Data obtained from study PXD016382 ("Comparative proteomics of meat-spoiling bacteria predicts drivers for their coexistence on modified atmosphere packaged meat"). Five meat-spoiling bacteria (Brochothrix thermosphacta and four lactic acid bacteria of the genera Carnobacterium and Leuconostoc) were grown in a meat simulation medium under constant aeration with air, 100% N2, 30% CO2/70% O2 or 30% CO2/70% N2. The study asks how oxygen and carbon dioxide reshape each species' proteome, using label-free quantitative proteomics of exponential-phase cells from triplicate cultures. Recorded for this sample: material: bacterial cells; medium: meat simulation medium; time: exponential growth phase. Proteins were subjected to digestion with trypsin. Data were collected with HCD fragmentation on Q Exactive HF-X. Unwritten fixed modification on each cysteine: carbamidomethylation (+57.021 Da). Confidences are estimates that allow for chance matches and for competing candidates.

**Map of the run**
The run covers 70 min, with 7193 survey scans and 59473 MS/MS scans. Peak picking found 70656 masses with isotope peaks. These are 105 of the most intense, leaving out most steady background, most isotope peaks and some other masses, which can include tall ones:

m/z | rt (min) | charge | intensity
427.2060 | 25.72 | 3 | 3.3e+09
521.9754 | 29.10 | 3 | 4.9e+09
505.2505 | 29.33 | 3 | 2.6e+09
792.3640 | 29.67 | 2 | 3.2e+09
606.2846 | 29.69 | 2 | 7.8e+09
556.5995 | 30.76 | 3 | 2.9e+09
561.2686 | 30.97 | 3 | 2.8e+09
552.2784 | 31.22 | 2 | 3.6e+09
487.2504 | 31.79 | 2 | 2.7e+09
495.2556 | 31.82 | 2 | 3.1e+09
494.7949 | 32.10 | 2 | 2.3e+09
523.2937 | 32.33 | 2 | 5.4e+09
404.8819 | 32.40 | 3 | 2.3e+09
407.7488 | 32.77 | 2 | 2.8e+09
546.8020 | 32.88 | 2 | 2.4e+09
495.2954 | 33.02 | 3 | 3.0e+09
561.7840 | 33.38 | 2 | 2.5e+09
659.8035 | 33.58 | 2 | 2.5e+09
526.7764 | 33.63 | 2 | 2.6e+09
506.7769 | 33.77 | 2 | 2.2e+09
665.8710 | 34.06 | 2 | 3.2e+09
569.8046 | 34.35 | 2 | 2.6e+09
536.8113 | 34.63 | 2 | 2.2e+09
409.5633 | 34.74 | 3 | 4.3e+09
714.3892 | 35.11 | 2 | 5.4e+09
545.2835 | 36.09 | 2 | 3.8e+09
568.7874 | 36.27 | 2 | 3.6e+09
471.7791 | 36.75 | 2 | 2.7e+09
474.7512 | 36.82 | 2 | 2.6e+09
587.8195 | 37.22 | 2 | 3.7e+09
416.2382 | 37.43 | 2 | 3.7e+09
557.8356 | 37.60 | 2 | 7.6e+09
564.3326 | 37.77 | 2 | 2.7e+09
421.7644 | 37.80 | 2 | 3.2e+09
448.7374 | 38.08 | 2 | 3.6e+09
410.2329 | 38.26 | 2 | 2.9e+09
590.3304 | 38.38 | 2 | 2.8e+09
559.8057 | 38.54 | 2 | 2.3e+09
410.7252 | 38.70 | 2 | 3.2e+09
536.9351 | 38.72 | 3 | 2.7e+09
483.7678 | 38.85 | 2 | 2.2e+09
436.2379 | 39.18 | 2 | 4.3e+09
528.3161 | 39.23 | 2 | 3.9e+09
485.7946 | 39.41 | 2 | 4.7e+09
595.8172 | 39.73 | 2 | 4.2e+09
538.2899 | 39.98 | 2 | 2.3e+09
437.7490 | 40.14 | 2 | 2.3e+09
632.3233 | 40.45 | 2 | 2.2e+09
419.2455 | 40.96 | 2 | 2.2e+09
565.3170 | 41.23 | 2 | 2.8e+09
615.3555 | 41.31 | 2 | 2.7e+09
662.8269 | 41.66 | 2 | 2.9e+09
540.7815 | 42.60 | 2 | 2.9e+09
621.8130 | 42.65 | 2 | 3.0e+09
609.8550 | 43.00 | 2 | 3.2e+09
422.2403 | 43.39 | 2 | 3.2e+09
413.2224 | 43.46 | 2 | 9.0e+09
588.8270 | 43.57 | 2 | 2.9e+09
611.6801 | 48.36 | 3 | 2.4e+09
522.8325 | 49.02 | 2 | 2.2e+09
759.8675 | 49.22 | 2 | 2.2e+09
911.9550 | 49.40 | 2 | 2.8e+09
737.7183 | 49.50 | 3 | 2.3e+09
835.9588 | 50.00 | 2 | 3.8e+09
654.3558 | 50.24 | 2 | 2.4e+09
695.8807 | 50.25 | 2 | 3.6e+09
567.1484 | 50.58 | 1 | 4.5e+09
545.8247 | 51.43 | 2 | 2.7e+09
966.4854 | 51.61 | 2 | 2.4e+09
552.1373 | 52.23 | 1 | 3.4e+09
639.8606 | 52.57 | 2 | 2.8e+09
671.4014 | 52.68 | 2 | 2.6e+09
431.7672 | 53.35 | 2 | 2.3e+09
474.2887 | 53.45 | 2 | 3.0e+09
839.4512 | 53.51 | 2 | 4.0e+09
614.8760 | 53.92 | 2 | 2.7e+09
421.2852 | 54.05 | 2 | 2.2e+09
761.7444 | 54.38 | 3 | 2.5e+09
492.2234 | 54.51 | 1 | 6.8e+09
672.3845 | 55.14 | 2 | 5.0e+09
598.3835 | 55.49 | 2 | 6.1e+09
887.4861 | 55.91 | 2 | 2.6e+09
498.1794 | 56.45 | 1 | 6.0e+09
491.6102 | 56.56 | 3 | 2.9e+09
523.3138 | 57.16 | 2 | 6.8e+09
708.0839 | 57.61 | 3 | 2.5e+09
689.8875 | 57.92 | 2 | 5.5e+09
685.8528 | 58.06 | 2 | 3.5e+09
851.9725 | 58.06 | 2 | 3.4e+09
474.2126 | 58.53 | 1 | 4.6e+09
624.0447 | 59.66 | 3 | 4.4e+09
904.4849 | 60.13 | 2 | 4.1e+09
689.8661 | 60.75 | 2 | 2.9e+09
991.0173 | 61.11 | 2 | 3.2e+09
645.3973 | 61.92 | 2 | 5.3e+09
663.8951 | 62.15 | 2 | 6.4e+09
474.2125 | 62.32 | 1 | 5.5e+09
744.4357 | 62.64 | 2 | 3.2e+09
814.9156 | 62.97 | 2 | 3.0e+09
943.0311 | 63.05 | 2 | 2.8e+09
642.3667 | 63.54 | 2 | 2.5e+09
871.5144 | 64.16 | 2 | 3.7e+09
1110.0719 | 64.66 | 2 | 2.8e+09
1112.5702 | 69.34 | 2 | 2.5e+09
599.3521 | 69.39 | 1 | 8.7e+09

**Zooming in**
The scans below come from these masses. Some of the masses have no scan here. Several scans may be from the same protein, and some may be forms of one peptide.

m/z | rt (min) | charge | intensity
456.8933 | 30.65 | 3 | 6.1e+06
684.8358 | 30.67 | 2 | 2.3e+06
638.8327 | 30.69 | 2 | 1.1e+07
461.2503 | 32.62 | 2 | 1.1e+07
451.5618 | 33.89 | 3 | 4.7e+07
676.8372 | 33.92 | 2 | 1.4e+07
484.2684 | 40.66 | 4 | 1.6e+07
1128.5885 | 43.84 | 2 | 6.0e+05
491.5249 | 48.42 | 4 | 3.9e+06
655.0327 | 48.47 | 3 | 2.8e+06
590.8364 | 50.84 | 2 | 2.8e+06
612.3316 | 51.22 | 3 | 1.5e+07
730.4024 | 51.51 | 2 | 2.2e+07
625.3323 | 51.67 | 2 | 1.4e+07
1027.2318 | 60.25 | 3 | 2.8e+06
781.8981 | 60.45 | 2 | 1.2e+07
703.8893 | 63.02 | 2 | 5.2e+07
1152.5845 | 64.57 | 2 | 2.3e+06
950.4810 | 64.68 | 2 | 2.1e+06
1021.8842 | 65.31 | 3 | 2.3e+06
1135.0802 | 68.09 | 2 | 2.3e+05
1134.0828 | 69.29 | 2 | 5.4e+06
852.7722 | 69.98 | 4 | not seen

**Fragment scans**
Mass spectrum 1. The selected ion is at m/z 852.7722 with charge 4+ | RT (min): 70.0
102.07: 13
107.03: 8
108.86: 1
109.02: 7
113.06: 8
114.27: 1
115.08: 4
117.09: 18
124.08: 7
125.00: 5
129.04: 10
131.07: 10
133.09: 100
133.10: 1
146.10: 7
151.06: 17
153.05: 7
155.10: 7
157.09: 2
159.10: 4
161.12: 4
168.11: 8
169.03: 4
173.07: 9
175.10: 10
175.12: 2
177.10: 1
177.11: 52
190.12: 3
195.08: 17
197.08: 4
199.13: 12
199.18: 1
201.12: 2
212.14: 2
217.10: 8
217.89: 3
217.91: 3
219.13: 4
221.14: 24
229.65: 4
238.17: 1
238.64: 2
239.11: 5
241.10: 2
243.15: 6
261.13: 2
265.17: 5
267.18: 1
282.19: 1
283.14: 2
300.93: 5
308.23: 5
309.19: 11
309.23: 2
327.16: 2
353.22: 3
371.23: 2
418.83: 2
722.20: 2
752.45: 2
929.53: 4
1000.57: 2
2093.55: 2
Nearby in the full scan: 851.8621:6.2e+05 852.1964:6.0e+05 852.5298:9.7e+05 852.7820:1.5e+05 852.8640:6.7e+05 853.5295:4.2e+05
Possible sequences: no peptide assigned

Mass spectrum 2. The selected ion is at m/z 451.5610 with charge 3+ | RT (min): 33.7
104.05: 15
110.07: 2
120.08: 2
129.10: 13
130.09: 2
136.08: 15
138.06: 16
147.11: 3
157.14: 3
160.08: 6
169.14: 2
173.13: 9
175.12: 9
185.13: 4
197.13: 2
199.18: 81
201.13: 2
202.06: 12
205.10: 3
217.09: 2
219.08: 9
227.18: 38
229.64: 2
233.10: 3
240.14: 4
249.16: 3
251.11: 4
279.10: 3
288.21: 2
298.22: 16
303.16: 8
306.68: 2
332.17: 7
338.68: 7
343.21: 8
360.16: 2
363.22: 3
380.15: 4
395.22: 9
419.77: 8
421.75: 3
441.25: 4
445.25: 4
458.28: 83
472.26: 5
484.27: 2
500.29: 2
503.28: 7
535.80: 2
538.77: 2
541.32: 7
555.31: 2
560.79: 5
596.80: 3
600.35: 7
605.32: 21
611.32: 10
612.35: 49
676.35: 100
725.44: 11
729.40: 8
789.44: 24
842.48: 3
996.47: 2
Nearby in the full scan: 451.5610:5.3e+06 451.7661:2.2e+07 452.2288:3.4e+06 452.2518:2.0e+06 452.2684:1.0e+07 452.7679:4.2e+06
Possible sequences:
  MTDYLEKEPAR (confidence 0.90)
Peaks accounted for: immonium M at 104.05; immonium Y at 136.08; y(1) at 175.12; a(2) at 205.10; b(2) at 233.10; y(3) at 343.21; y(7)²⁺ at 421.75; y(4) at 472.26; y(8)²⁺ at 503.28; y(9)²⁺ at 560.79; y(5) at 600.35; y(10)²⁺ at 611.32; y(6) at 729.40; y(7) at 842.48

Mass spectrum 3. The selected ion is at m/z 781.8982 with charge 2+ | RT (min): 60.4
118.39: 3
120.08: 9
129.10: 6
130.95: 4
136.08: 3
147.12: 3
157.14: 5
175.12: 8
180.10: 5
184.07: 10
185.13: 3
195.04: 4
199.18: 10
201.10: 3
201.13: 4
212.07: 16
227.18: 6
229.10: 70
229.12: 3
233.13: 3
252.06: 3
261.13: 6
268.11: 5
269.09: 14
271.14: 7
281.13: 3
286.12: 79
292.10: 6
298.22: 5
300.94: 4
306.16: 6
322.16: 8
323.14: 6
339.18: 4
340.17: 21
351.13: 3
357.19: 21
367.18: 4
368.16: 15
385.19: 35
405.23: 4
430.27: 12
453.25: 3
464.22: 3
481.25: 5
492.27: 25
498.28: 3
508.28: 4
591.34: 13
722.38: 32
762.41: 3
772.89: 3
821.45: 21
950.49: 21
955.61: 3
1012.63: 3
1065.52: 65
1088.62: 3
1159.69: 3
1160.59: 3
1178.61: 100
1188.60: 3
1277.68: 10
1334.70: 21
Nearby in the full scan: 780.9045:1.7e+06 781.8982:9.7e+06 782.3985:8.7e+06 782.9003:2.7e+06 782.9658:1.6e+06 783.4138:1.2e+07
Possible sequences:
  NNGVIDEVMVSVMR (confidence 0.99)
Peaks accounted for: y(1) at 175.12; a(2) at 201.10; int(ID-CO) at 201.13; b(2)-NH3 at 212.07; b(2) at 229.10; int(ID) at 229.12; b(3)-H2O at 268.11; b(3)-NH3 at 269.09; int(NGV) at 271.14; b(3) at 286.12; y(2) at 306.16; a(4) at 357.19; b(4)-H2O at 367.18; b(4)-NH3 at 368.16; b(4) at 385.19; y(3) at 405.23; b(5)-NH3 at 481.25; y(4) at 492.27; b(5) at 498.28; y(5) at 591.34; y(6) at 722.38; parent-H2O²⁺ at 772.89; y(7) at 821.45; y(8) at 950.49; y(9) at 1065.52; y(10)-H2O at 1160.59; y(10) at 1178.61; y(11) at 1277.68; y(12) at 1334.70

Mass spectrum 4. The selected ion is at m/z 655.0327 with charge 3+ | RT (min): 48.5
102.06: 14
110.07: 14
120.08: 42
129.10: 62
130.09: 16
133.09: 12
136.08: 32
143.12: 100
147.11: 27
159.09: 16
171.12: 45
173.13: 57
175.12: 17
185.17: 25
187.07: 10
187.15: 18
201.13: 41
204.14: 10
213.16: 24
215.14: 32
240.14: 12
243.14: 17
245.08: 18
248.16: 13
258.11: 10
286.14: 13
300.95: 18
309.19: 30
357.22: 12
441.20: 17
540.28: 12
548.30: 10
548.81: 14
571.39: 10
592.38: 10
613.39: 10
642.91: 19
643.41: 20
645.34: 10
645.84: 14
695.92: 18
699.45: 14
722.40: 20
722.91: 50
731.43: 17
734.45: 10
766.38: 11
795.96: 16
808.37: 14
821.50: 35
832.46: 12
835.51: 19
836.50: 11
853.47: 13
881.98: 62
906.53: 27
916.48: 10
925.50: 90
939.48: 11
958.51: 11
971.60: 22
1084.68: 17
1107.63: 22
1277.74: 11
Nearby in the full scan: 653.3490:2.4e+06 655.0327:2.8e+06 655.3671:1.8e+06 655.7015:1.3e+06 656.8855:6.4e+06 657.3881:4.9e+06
Possible sequences:
  LSGDEALAVADKVYQAGKK (confidence 0.99)
Peaks accounted for: immonium E at 102.06; y(1)-H2O at 129.10; y(1)-NH3 at 130.09; immonium Y at 136.08; y(1) at 147.11; a(2) at 173.13; b(2) at 201.13; b(3)-H2O at 240.14; int(VAD) at 286.14; y(13)²⁺ at 695.92; y(14)²⁺ at 731.43; y(15)²⁺ at 795.96; y(16)²⁺ at 853.47; y(17)²⁺ at 881.98; y(18)-H2O²⁺ at 916.48; y(18)²⁺ at 925.50; y(10) at 1107.63; y(12) at 1277.74

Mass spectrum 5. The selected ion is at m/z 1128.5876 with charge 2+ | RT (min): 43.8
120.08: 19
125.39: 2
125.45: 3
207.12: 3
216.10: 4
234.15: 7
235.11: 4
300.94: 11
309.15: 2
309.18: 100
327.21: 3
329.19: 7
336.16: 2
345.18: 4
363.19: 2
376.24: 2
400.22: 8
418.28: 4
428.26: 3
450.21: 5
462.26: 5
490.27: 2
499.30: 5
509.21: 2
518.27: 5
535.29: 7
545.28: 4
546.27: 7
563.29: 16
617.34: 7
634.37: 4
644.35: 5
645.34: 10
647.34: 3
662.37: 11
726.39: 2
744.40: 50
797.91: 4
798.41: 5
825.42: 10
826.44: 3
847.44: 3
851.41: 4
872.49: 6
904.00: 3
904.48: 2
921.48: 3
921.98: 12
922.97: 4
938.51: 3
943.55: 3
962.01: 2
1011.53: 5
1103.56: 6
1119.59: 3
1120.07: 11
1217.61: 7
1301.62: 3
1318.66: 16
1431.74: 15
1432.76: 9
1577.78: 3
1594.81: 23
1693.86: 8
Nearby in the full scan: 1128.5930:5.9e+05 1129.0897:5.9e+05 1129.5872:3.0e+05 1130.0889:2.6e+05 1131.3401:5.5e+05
Possible sequences:
  YATNLVYLTNCAKPGQVESK (confidence 0.99)
Peaks accounted for: a(2) at 207.12; int(TN) at 216.10; y(2) at 234.15; b(2) at 235.11; int(NLV) at 327.21; int(TNL) at 329.19; b(3) at 336.16; y(3)-H2O at 345.18; y(3) at 363.19; int(ATNL) at 400.22; b(4) at 450.21; y(4) at 462.26; int(NLVY) at 490.27; a(5) at 535.29; b(5)-H2O at 545.28; b(5)-NH3 at 546.27; b(5) at 563.29; b(6)-H2O at 644.35; b(6)-NH3 at 645.34; y(6) at 647.34; b(6) at 662.37; y(7)-H2O at 726.39; y(7) at 744.40; y(14)²⁺ at 797.91; y(14)²⁺ 13C at 798.41; b(7) at 825.42; y(15)²⁺ at 847.44; y(8) at 872.49; y(16)²⁺ at 904.00; b(8)-NH3 at 921.48; b(8) at 938.51; y(9) at 943.55; y(18)²⁺ at 1011.53; y(10) at 1103.56; parent-H2O²⁺ at 1119.59; parent-NH3²⁺ at 1120.07; y(11) at 1217.61; y(12)-NH3 at 1301.62; y(12) at 1318.66; y(13) at 1431.74; y(14)-NH3 at 1577.78; y(14) at 1594.81; y(15) at 1693.86

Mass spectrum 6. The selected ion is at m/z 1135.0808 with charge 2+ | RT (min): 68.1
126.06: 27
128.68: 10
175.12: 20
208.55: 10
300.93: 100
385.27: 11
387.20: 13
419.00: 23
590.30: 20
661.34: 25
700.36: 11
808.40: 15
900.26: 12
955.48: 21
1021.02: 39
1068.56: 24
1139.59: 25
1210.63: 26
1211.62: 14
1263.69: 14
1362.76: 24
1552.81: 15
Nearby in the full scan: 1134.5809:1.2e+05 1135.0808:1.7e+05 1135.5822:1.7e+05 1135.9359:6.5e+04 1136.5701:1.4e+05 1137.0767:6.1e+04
Possible sequences:
  SGIESLEN[+0.9840]NIAALFFAGATGER selected as M+1 (confidence 0.50)
  SGIESLENN[+0.9840]IAALFFAGATGER selected as M+1 (confidence 0.35)
Peaks accounted for under the best match: y(1) at 175.12; b(4) at 387.20; y(6) at 590.30; y(7) at 661.34; y(8) at 808.40; y(9) at 955.48; y(10) at 1068.56; y(11) at 1139.59; y(12) at 1210.63; y(15) at 1552.81

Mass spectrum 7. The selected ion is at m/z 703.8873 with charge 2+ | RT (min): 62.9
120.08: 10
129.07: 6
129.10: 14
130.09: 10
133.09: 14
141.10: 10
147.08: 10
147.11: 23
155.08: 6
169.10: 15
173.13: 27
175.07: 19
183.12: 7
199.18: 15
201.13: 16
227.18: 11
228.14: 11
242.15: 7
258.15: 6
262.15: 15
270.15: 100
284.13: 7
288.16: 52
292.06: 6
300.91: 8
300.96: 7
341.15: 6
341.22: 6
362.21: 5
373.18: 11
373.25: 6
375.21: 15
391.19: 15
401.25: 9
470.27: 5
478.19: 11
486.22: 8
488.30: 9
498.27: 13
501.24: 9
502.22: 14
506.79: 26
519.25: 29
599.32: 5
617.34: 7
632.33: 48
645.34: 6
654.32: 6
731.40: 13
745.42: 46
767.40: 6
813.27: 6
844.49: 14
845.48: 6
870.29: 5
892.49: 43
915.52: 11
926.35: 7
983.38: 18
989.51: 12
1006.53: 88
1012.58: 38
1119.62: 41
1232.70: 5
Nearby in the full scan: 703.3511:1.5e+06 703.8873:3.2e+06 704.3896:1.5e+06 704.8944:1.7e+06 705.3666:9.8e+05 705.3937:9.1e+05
Possible sequences:
  SSLLNFLLQEDK (confidence 0.99)
Peaks accounted for: immonium F at 120.08; y(1)-H2O at 129.10; y(1)-NH3 at 130.09; a(2) at 147.08; y(1) at 147.11; int(SL-CO) at 173.13; b(2) at 175.07; int(SL-H2O) at 183.12; int(LL-CO) at 199.18; int(SL) at 201.13; int(LL) at 227.18; int(LN) at 228.14; int(LQ) at 242.15; y(2) at 262.15; b(3)-H2O at 270.15; b(3) at 288.16; int(LLN) at 341.22; a(4) at 373.25; int(LNF) at 375.21; y(3) at 391.19; b(4) at 401.25; int(LQED) at 486.22; b(5)-NH3 at 498.27; y(4)-H2O at 501.24; y(4)-NH3 at 502.22; y(4) at 519.25; y(5) at 632.33; b(6)-NH3 at 645.34; y(6) at 745.42; y(7) at 892.49; y(8)-NH3 at 989.51; y(8) at 1006.53; y(9) at 1119.62; y(10) at 1232.70

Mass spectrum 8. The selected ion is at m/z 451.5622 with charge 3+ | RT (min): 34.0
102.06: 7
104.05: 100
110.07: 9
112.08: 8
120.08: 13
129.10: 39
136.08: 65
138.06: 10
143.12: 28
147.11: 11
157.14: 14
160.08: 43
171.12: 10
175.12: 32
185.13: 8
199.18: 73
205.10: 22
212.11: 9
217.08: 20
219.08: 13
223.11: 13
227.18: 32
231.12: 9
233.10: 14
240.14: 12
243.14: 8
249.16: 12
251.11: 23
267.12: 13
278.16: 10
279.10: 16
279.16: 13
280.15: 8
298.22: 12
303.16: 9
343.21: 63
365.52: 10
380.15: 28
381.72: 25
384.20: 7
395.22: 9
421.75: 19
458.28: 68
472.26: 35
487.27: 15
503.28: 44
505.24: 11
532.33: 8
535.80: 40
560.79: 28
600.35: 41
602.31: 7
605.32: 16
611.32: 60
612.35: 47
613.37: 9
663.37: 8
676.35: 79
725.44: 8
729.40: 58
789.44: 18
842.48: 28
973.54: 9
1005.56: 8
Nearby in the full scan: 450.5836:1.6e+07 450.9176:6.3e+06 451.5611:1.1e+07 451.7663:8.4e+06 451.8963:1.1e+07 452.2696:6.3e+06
The same precursor as scan 2 and at about the same time. The peaks in common include that scan's y(4), y(5), y(6), y(7), y(7)²⁺, y(8)²⁺, y(9)²⁺ and y(10)²⁺.
Possible sequences:
  MTDYLEKEPAR (confidence 0.99)
Peaks accounted for: immonium E at 102.06; immonium M at 104.05; immonium Y at 136.08; y(1) at 175.12; a(2) at 205.10; b(2) at 233.10; y(3) at 343.21; int(TDY) at 380.15; y(7)²⁺ at 421.75; y(4) at 472.26; y(8)²⁺ at 503.28; y(9)²⁺ at 560.79; y(5) at 600.35; y(10)-H2O²⁺ at 602.31; y(10)²⁺ at 611.32; y(6) at 729.40; y(7) at 842.48; y(8) at 1005.56

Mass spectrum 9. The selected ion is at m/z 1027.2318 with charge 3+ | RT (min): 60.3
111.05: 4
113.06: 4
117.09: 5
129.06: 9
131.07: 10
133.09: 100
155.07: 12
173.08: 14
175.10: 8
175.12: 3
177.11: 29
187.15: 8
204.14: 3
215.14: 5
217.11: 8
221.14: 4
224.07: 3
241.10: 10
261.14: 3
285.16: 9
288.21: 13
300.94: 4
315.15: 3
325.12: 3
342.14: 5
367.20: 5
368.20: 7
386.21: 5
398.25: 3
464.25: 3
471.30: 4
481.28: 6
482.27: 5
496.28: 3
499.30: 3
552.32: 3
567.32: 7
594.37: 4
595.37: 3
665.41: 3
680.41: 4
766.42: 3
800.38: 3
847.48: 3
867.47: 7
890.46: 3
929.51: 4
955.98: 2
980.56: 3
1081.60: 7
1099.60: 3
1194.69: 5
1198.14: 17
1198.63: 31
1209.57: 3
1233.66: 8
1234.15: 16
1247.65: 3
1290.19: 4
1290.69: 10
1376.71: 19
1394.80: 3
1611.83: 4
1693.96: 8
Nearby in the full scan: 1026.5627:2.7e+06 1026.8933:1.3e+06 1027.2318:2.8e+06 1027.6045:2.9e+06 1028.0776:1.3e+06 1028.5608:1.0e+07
Possible sequences:
  TINGLLAPTQGTVTVGGHLLTEESVWDIR selected as M+2 (confidence 0.90)
Peaks accounted for: y(1) at 175.12; a(2) at 187.15; b(2) at 215.14; y(2) at 288.21; b(4)-H2O at 368.20; b(4) at 386.21; a(5) at 471.30; b(5)-H2O at 481.28; b(5)-NH3 at 482.27; b(5) at 499.30; b(6)-H2O at 594.37; b(7)-H2O at 665.41; y(22)²⁺ at 1198.14; y(23)²⁺ at 1233.66; y(23)²⁺ 13C at 1234.15; y(10) at 1247.65; y(24)²⁺ at 1290.19; y(24)²⁺ 13C at 1290.69; y(14) at 1611.83

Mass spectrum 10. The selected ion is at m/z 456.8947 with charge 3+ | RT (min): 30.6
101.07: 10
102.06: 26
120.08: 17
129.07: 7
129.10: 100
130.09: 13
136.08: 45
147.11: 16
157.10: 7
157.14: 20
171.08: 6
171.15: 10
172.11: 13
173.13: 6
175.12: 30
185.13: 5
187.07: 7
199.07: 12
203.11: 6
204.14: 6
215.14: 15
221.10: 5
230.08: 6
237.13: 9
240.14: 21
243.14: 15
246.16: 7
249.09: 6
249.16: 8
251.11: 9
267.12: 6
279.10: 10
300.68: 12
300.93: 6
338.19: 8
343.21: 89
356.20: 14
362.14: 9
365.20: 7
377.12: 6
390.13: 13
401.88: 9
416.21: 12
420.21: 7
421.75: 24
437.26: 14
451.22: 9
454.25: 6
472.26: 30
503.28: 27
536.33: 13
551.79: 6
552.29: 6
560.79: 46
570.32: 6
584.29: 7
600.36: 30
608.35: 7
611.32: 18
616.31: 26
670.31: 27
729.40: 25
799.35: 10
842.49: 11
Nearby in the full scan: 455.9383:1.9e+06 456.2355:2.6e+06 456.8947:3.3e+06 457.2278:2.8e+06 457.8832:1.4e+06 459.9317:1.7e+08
Compared with scan 8, this peptide measures about 16.00 Da heavier. The peaks in common include that scan's y(4), y(5), y(6), y(7), y(7)²⁺, y(8)²⁺, y(9)²⁺ and y(10)²⁺. Moved by the same mass: scan 8's b(2) to 249.09.
Possible sequences:
  M[+15.9949]TDYLEKEPAR (confidence 0.99)
Peaks accounted for: immonium E at 102.06; immonium Y at 136.08; y(3)²⁺ at 172.11; y(1) at 175.12; int(LE-CO) at 215.14; a(2) at 221.10; int(LE) at 243.14; y(2) at 246.16; b(2) at 249.09; int(DY-CO) at 251.11; int(DY) at 279.10; y(5)²⁺ at 300.68; y(3) at 343.21; y(6)-H2O²⁺ at 356.20; y(6)²⁺ at 365.20; y(7)²⁺ at 421.75; parent-NH3³⁺ at 451.22; y(4)-H2O at 454.25; y(4) at 472.26; y(8)²⁺ at 503.28; y(9)-H2O²⁺ at 551.79; y(9)-NH3²⁺ at 552.29; y(9)²⁺ at 560.79; y(5) at 600.36; y(10)²⁺ at 611.32; y(6) at 729.40; y(7) at 842.49

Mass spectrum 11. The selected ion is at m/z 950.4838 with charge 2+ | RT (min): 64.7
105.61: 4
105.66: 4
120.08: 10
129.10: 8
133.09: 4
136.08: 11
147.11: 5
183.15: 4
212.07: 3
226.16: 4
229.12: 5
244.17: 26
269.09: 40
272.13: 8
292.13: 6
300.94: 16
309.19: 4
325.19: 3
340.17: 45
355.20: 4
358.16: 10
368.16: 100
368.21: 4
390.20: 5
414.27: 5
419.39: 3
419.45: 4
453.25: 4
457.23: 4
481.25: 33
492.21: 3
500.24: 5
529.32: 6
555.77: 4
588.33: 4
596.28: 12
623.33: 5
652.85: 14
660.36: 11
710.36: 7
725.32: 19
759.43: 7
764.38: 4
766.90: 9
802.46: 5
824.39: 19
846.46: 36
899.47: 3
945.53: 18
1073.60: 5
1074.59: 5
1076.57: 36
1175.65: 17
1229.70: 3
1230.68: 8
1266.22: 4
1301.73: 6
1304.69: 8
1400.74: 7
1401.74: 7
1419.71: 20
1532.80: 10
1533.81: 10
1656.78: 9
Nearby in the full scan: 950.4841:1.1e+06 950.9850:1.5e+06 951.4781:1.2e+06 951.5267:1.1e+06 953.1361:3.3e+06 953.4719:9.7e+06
Possible sequences:
  N[-17.0265]NGVIDEVMVSVMREPK (confidence 0.35)
  NN[-17.0265]GVIDEVMVSVMREPK (confidence 0.35)
Peaks accounted for under the best match: y(1)-H2O at 129.10; y(1) at 147.11; b(2) at 212.07; y(2)-H2O at 226.16; int(ID) at 229.12; y(2) at 244.17; b(3) at 269.09; a(4) at 340.17; y(3)-H2O at 355.20; int(IDE) at 358.16; b(4) at 368.16; a(5) at 453.25; int(VIDE) at 457.23; b(5) at 481.25; y(4) at 529.32; y(10)²⁺ at 588.33; b(6) at 596.28; y(11)²⁺ at 652.85; y(5) at 660.36; y(12)²⁺ at 710.36; b(7) at 725.32; y(6) at 759.43; b(14)²⁺ at 764.38; y(13)²⁺ at 766.90; b(8) at 824.39; y(7) at 846.46; y(8) at 945.53; y(9) at 1076.57; y(10) at 1175.65; y(11) at 1304.69; y(12) at 1419.71; y(13) at 1532.80; y(13) 13C at 1533.81; b(15) at 1656.78

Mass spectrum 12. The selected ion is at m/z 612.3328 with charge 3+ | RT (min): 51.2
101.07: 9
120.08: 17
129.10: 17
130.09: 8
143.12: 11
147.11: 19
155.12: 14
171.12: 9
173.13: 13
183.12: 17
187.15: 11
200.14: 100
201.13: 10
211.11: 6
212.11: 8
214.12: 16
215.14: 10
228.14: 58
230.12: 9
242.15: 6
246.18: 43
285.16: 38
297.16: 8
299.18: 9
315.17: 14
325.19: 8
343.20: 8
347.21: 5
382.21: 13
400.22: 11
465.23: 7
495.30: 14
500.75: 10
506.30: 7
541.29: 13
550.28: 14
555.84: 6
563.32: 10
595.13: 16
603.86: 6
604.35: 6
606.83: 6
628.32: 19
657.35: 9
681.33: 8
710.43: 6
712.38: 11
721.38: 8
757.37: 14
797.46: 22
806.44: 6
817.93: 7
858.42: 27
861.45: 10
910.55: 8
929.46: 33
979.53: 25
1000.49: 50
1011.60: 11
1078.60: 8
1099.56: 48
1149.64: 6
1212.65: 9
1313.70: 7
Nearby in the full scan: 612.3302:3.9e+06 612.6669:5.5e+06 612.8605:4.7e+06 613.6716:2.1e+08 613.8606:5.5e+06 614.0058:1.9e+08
Against scan 4, the neutral mass is about 128.10 Da lighter. Shared peaks include scan 4's b(2) and y(1). Moved by the same mass, divided by the ion's charge: that scan's y(10) to 979.53 (y(9) here), y(12) to 1149.64 (y(11) here), y(17)²⁺ to 817.93 (y(16)²⁺ here), y(18)²⁺ to 861.45 (y(17)²⁺ here).
Possible sequences:
  LSGDEALAVADKVYQAGK (confidence 0.90)
Peaks accounted for: immonium Q at 101.07; y(1)-H2O at 129.10; y(1)-NH3 at 130.09; y(1) at 147.11; a(2) at 173.13; b(2)-H2O at 183.12; b(2) at 201.13; y(16)²⁺ at 817.93; y(17)²⁺ at 861.45; y(9) at 979.53; y(10) at 1078.60; y(11) at 1149.64

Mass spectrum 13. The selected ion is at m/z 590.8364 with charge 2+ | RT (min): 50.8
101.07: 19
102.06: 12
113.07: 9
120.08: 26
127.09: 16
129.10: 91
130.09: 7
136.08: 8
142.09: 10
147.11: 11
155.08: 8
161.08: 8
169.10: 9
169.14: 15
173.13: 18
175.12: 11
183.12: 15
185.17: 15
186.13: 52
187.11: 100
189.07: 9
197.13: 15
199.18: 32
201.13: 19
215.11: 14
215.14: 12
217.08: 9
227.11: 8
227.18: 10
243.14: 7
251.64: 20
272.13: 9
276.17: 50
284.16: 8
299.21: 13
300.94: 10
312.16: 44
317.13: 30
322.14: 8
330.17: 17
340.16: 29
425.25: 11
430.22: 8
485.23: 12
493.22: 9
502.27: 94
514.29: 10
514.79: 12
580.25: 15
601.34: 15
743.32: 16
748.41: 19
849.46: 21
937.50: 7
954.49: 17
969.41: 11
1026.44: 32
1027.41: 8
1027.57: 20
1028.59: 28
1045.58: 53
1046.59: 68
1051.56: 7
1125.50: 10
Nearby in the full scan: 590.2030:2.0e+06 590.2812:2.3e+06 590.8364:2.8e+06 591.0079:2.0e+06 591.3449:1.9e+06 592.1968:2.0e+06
Possible sequences: unidentified

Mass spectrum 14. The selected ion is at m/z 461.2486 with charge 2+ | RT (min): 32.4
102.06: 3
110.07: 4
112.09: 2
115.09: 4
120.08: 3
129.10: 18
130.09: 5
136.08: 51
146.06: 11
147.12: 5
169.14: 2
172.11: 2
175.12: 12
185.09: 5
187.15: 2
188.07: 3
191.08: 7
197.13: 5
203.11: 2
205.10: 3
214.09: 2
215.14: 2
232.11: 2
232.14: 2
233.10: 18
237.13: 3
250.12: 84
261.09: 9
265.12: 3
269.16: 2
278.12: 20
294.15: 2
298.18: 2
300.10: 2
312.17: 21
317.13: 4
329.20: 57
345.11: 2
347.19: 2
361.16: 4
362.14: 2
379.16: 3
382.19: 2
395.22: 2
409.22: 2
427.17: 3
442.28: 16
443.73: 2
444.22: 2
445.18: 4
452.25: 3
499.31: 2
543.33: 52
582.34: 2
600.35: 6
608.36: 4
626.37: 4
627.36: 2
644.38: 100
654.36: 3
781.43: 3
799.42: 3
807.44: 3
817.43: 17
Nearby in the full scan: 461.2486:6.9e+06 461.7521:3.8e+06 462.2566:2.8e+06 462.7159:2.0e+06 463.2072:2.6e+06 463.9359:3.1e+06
Possible sequences:
  NYTTIPGR (confidence 0.99)
Peaks accounted for: immonium R-NH3 at 112.09; immonium Y at 136.08; y(1) at 175.12; int(TT-H2O) at 185.09; int(TI-CO) at 187.15; int(TI-H2O) at 197.13; int(TT) at 203.11; int(TI) at 215.14; y(2) at 232.14; int(YT-CO) at 237.13; a(2) at 250.12; b(2)-NH3 at 261.09; int(YT) at 265.12; b(2) at 278.12; y(3)-NH3 at 312.17; y(3) at 329.20; b(3)-H2O at 361.16; b(3)-NH3 at 362.14; b(3) at 379.16; y(7)-H2O²⁺ at 395.22; y(4) at 442.28; parent-H2O²⁺ at 452.25; y(5) at 543.33; y(6)-H2O at 626.37; y(6)-NH3 at 627.36; y(6) at 644.38; y(7) at 807.44

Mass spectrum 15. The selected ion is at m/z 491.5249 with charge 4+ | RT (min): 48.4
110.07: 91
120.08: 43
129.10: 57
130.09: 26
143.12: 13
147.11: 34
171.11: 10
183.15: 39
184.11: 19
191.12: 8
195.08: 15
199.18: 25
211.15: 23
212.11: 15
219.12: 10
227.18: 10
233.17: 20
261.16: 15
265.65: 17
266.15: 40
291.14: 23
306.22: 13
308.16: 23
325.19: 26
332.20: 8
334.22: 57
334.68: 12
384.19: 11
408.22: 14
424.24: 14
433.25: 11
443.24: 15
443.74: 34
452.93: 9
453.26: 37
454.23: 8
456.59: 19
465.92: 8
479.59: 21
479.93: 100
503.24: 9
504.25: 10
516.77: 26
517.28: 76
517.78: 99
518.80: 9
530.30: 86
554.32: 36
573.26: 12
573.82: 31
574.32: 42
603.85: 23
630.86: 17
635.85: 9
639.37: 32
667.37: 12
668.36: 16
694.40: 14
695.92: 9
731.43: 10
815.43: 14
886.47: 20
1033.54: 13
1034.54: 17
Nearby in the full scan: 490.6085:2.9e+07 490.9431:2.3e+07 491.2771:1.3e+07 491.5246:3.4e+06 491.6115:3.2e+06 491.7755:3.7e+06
Same neutral mass as scan 4, in a different charge state and at about the same time. Recurring here: that scan's y(1), y(13)²⁺ and y(14)²⁺.
Possible sequences:
  LSGDEALAVADKVYQAGKK (confidence 0.90)
Peaks accounted for: y(1)-H2O at 129.10; y(1)-NH3 at 130.09; y(1) at 147.11; y(9)²⁺ at 518.80; y(10)²⁺ at 554.32; b(6) at 573.26; y(11)²⁺ at 603.85; y(12)-NH3²⁺ at 630.86; y(12)²⁺ at 639.37; y(6) at 694.40; y(13)²⁺ at 695.92; y(14)²⁺ at 731.43
Another precursor seems to contribute: NPIIFAFHPSAQK [z=3] - b(2) at 212.11; b(3) at 325.19; y(4) at 433.25; y(5) at 530.30; y(6) at 667.37

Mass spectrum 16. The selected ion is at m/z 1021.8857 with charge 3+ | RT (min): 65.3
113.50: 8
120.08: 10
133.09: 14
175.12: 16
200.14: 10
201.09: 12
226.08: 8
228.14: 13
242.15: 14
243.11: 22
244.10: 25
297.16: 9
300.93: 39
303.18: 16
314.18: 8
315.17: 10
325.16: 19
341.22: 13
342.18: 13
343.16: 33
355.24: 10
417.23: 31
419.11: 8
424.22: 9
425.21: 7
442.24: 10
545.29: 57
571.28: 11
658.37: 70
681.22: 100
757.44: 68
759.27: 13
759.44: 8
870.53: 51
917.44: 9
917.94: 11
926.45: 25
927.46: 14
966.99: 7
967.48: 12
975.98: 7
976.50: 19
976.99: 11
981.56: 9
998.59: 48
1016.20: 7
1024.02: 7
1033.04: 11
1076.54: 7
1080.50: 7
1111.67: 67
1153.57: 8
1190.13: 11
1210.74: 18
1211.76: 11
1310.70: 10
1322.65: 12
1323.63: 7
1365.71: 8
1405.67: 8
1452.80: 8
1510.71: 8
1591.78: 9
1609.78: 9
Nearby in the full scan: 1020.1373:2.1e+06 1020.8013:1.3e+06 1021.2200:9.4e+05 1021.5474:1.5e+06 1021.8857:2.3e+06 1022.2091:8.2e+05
Possible sequences:
  ENVVEINCHGGITSVNQVLQLVLQNGAR selected as M+2 (confidence 0.99)
Peaks accounted for: y(1) at 175.12; int(IN-CO) at 200.14; b(2)-H2O at 226.08; int(IN) at 228.14; int(LQ) at 242.15; int(NQ) at 243.11; b(2) at 244.10; y(3) at 303.18; a(3) at 315.17; b(3)-H2O at 325.16; int(QVL) at 341.22; int(VNQ) at 342.18; b(3) at 343.16; int(LQL) at 355.24; y(4) at 417.23; b(4)-H2O at 424.22; b(4)-NH3 at 425.21; b(4) at 442.24; y(5) at 545.29; b(5) at 571.28; y(6) at 658.37; y(7) at 757.44; y(8) at 870.53; b(17)-H2O²⁺ at 917.44; b(17)-NH3²⁺ at 917.94; b(17)²⁺ at 926.45; b(18)-NH3²⁺ at 967.48; b(18)²⁺ at 975.98; y(9)-NH3 at 981.56; y(9) at 998.59; y(10) at 1111.67; y(11) at 1210.74; y(24)²⁺ at 1310.70; b(13)-H2O at 1405.67; b(14) at 1510.71; b(15)-H2O at 1591.78; b(15) at 1609.78

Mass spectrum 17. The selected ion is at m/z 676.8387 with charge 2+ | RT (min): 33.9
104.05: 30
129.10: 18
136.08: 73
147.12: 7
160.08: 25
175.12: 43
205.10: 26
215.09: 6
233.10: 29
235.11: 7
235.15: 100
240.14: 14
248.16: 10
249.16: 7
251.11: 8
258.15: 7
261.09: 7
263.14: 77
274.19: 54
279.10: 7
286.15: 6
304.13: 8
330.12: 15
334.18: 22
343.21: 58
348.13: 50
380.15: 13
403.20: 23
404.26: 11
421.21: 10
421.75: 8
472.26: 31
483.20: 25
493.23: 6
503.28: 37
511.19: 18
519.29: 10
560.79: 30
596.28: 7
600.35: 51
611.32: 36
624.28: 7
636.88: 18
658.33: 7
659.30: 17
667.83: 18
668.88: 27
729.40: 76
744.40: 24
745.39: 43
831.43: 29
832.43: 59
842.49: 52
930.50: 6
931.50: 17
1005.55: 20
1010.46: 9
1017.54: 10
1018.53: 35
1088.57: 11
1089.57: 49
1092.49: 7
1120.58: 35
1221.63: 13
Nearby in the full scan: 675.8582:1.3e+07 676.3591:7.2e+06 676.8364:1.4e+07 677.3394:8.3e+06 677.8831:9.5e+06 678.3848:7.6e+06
The same neutral mass as scan 2, in a different charge state and at about the same time. Shared peaks include scan 2's y(4), y(5), y(6), y(7), y(7)²⁺, y(8)²⁺, y(9)²⁺ and y(10)²⁺.
Possible sequences:
  MTDYLEKEPAR (confidence 0.99)
Peaks accounted for: immonium M at 104.05; immonium Y at 136.08; y(1) at 175.12; a(2) at 205.10; b(2)-H2O at 215.09; b(2) at 233.10; int(EK-H2O) at 240.14; int(DY-CO) at 251.11; int(EK) at 258.15; int(DY) at 279.10; b(3)-H2O at 330.12; y(3) at 343.21; b(3) at 348.13; int(TDY) at 380.15; y(7)²⁺ at 421.75; y(4) at 472.26; a(4) at 483.20; y(8)²⁺ at 503.28; b(4) at 511.19; y(9)²⁺ at 560.79; a(5) at 596.28; y(5) at 600.35; y(10)²⁺ at 611.32; b(5) at 624.28; parent-H2O²⁺ at 667.83; y(6) at 729.40; y(7) at 842.49; y(8) at 1005.55; b(8) at 1010.46; y(9) at 1120.58; y(10) at 1221.63

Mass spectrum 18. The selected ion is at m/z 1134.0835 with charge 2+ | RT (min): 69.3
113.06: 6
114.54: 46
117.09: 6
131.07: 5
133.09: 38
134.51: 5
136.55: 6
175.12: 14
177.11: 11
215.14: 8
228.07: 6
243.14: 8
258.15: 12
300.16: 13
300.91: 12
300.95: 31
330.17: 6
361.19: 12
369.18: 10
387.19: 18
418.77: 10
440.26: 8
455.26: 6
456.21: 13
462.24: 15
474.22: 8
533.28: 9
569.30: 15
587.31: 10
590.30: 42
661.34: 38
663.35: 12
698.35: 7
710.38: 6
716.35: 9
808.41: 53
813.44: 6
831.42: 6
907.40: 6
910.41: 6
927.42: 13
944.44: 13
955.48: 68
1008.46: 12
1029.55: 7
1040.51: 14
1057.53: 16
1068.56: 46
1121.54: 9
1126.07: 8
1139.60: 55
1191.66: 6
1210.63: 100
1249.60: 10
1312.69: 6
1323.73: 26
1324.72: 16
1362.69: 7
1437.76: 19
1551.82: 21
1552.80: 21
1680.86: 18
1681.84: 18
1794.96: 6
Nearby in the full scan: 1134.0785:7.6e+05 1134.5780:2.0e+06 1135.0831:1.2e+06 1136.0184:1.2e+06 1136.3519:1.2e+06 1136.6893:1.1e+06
Possible sequences:
  SGIESLENNIAALFFAGATGER (confidence 0.99)
Peaks accounted for: y(1) at 175.12; int(IE-CO) at 215.14; int(IE) at 243.14; b(3) at 258.15; int(GIE) at 300.16; int(IES) at 330.17; y(3) at 361.19; b(4)-H2O at 369.18; b(4) at 387.19; b(5)-H2O at 456.21; y(4) at 462.24; b(5) at 474.22; y(5) at 533.28; b(6)-H2O at 569.30; b(6) at 587.31; y(6) at 590.30; y(7) at 661.34; b(7)-H2O at 698.35; y(14)-H2O²⁺ at 710.38; b(7) at 716.35; y(8) at 808.41; b(9)-NH3 at 927.42; b(9) at 944.44; y(9) at 955.48; b(10)-NH3 at 1040.51; b(10) at 1057.53; y(10) at 1068.56; y(11) at 1139.60; y(12) at 1210.63; b(13) at 1312.69; y(13) at 1323.73; y(14) at 1437.76; y(15) at 1551.82; y(16) at 1680.86

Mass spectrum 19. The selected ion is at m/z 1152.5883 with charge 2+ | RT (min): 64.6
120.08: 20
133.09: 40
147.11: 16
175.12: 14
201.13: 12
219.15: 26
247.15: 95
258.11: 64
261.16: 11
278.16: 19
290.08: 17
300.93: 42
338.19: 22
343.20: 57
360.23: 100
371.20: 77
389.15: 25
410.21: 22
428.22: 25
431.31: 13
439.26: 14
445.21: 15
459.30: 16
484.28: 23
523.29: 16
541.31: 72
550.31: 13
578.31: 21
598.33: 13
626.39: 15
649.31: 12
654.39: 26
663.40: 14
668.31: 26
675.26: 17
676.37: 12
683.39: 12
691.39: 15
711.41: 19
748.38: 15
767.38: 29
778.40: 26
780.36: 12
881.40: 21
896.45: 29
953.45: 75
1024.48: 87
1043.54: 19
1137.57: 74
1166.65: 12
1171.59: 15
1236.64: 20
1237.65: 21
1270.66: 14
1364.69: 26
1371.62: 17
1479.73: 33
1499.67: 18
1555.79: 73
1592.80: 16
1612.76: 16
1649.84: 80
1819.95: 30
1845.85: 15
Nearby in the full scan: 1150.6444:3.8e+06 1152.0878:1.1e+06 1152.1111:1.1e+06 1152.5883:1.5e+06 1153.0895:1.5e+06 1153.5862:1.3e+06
Possible sequences:
  IGPFYILQDDFLTSSESNTR selected as M+1 (confidence 0.85)
Peaks accounted for: immonium F at 120.08; y(1) at 175.12; a(5) at 550.31; b(5) at 578.31; a(6) at 663.40; b(6) at 691.39; y(7) at 780.36; y(8) at 881.40; y(12) at 1371.62; y(13) at 1499.67; y(14) at 1612.76

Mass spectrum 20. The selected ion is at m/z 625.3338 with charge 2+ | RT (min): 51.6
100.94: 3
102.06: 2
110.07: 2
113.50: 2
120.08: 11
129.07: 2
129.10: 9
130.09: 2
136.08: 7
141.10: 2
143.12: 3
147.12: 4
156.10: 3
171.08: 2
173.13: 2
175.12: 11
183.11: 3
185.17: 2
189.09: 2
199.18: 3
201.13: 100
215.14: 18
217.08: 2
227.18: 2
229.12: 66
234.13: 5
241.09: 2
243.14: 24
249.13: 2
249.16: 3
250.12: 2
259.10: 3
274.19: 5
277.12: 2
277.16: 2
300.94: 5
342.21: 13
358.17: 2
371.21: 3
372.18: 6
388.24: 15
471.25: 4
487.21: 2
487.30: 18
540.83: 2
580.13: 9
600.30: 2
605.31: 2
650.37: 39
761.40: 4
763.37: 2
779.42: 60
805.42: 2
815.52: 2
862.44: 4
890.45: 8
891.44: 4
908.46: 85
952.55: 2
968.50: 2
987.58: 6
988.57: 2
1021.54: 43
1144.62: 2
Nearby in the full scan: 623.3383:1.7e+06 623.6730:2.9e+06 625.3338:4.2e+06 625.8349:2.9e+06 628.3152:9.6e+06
Possible sequences:
  DIIEEYVNVR (confidence 0.99)
Peaks accounted for: immonium E at 102.06; immonium Y at 136.08; y(1) at 175.12; int(II-CO) at 199.18; a(2) at 201.13; int(IE-CO) at 215.14; int(II) at 227.18; b(2) at 229.12; int(EE-H2O) at 241.09; int(IE) at 243.14; int(EE) at 259.10; y(2) at 274.19; b(3) at 342.21; y(3)-NH3 at 371.21; int(IEE) at 372.18; y(3) at 388.24; b(4) at 471.25; y(4) at 487.30; b(5) at 600.30; y(5) at 650.37; y(6)-H2O at 761.40; b(6) at 763.37; y(6) at 779.42; y(7)-H2O at 890.45; y(7)-NH3 at 891.44; y(7) at 908.46; y(8) at 1021.54

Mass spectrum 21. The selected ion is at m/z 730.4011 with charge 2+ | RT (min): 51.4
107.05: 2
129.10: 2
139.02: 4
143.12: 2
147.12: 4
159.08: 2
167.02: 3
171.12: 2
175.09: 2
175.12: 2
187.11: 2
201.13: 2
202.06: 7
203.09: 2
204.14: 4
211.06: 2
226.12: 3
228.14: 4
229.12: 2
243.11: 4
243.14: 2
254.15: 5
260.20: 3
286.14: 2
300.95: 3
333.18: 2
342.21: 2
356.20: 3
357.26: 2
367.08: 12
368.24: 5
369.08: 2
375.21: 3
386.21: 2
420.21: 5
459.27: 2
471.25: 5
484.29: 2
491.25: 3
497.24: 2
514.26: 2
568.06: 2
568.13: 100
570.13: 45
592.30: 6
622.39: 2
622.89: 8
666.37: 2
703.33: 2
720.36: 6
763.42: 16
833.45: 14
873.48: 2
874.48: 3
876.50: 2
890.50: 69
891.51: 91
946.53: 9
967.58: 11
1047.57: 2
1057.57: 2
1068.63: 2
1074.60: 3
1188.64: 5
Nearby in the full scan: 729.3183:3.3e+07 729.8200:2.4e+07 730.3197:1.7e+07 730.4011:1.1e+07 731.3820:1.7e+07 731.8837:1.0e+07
Possible sequences:
  ASINQLLQTASEGK (confidence 0.90)
Peaks accounted for: y(1)-H2O at 129.10; y(1) at 147.12; b(2) at 159.08; y(2)-NH3 at 187.11; y(2) at 204.14; b(3)-H2O at 254.15; y(3) at 333.18; b(4) at 386.21; y(4) at 420.21; y(5) at 491.25; b(5)-NH3 at 497.24; b(5) at 514.26; y(6) at 592.30; y(7)-NH3 at 703.33; y(7) at 720.36; y(8) at 833.45; y(9) at 946.53; y(10)-NH3 at 1057.57; y(10) at 1074.60; y(11) at 1188.64
Another precursor seems to contribute: VADEGNLPPFFQK [z=2] - b(2) at 171.12; b(3) at 286.14; y(5) at 666.37; y(6) at 763.42; y(7) at 876.50; y(9) at 1047.57

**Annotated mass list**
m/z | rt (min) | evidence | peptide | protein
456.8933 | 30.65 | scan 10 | M[+15.9949]TDYLEKEPAR | Energy-coupling factor ABC transporter ATP-binding protein (A0A4R9CL19)
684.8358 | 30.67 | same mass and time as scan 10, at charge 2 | M[+15.9949]TDYLEKEPAR | Energy-coupling factor ABC transporter ATP-binding protein (A0A4R9CL19)
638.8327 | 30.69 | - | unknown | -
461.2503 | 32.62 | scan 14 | NYTTIPGR | kup
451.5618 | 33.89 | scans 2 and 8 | MTDYLEKEPAR | Energy-coupling factor ABC transporter ATP-binding protein (A0A4R9CL19)
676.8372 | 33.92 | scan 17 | MTDYLEKEPAR | Energy-coupling factor ABC transporter ATP-binding protein (A0A4R9CL19)
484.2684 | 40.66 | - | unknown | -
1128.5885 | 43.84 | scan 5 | YATNLVYLTNCAKPGQVESK | kup
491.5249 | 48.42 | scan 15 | LSGDEALAVADKVYQAGKK | mnmE
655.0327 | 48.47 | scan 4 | LSGDEALAVADKVYQAGKK | mnmE
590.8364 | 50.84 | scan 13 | unknown | -
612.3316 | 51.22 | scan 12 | LSGDEALAVADKVYQAGK | mnmE
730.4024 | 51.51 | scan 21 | ASINQLLQTASEGK | mnmE
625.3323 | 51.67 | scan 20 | DIIEEYVNVR | mnmE
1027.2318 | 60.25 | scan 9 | TINGLLAPTQGTVTVGGHLLTEESVWDIR selected as M+2 | Energy-coupling factor ABC transporter ATP-binding protein (A0A4R9CL19)
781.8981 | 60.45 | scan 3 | NNGVIDEVMVSVMR | mnmE
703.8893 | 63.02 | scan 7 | SSLLNFLLQEDK | mnmE
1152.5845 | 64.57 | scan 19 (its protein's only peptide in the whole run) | IGPFYILQDDFLTSSESNTR selected as M+1 | Alpha-mannosidase (A0AAW8RC83) (rests on one peptide)
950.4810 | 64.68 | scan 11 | N[-17.0265]NGVIDEVMVSVMREPK (only a guess) | mnmE, if the peptide is right
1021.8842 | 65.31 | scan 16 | ENVVEINCHGGITSVNQVLQLVLQNGAR selected as M+2 | mnmE
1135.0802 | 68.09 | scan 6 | SGIESLEN[+0.9840]NIAALFFAGATGER selected as M+1 (uncertain) | mnmE
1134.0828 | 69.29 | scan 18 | SGIESLENNIAALFFAGATGER | mnmE
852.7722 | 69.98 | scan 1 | unknown | -

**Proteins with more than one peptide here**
- Scans 2, 8, 9, 10 and 17: 2 peptides of Energy-coupling factor ABC transporter ATP-binding protein (CKN69_03785, A0A4R9CL19). These scans cover residues 52-80 and 130-140 of its 279 residues.
- Scans 3, 4, 6, 7, 12, 15, 16, 18, 20 and 21: 8 peptides of tRNA modification GTPase MnmE (mnmE, A0A7Z8CZH7). These scans cover residues 28-46, 66-79, 87-114, 209-222, 241-252, 264-273 and 372-393 of its 465 residues. Scan 11 may belong here too.
- Scans 5 and 14: 2 peptides of Probable potassium transport system protein Kup (kup, A0AAW8RI93). These scans cover residues 488-507 and 588-595 of its 669 residues.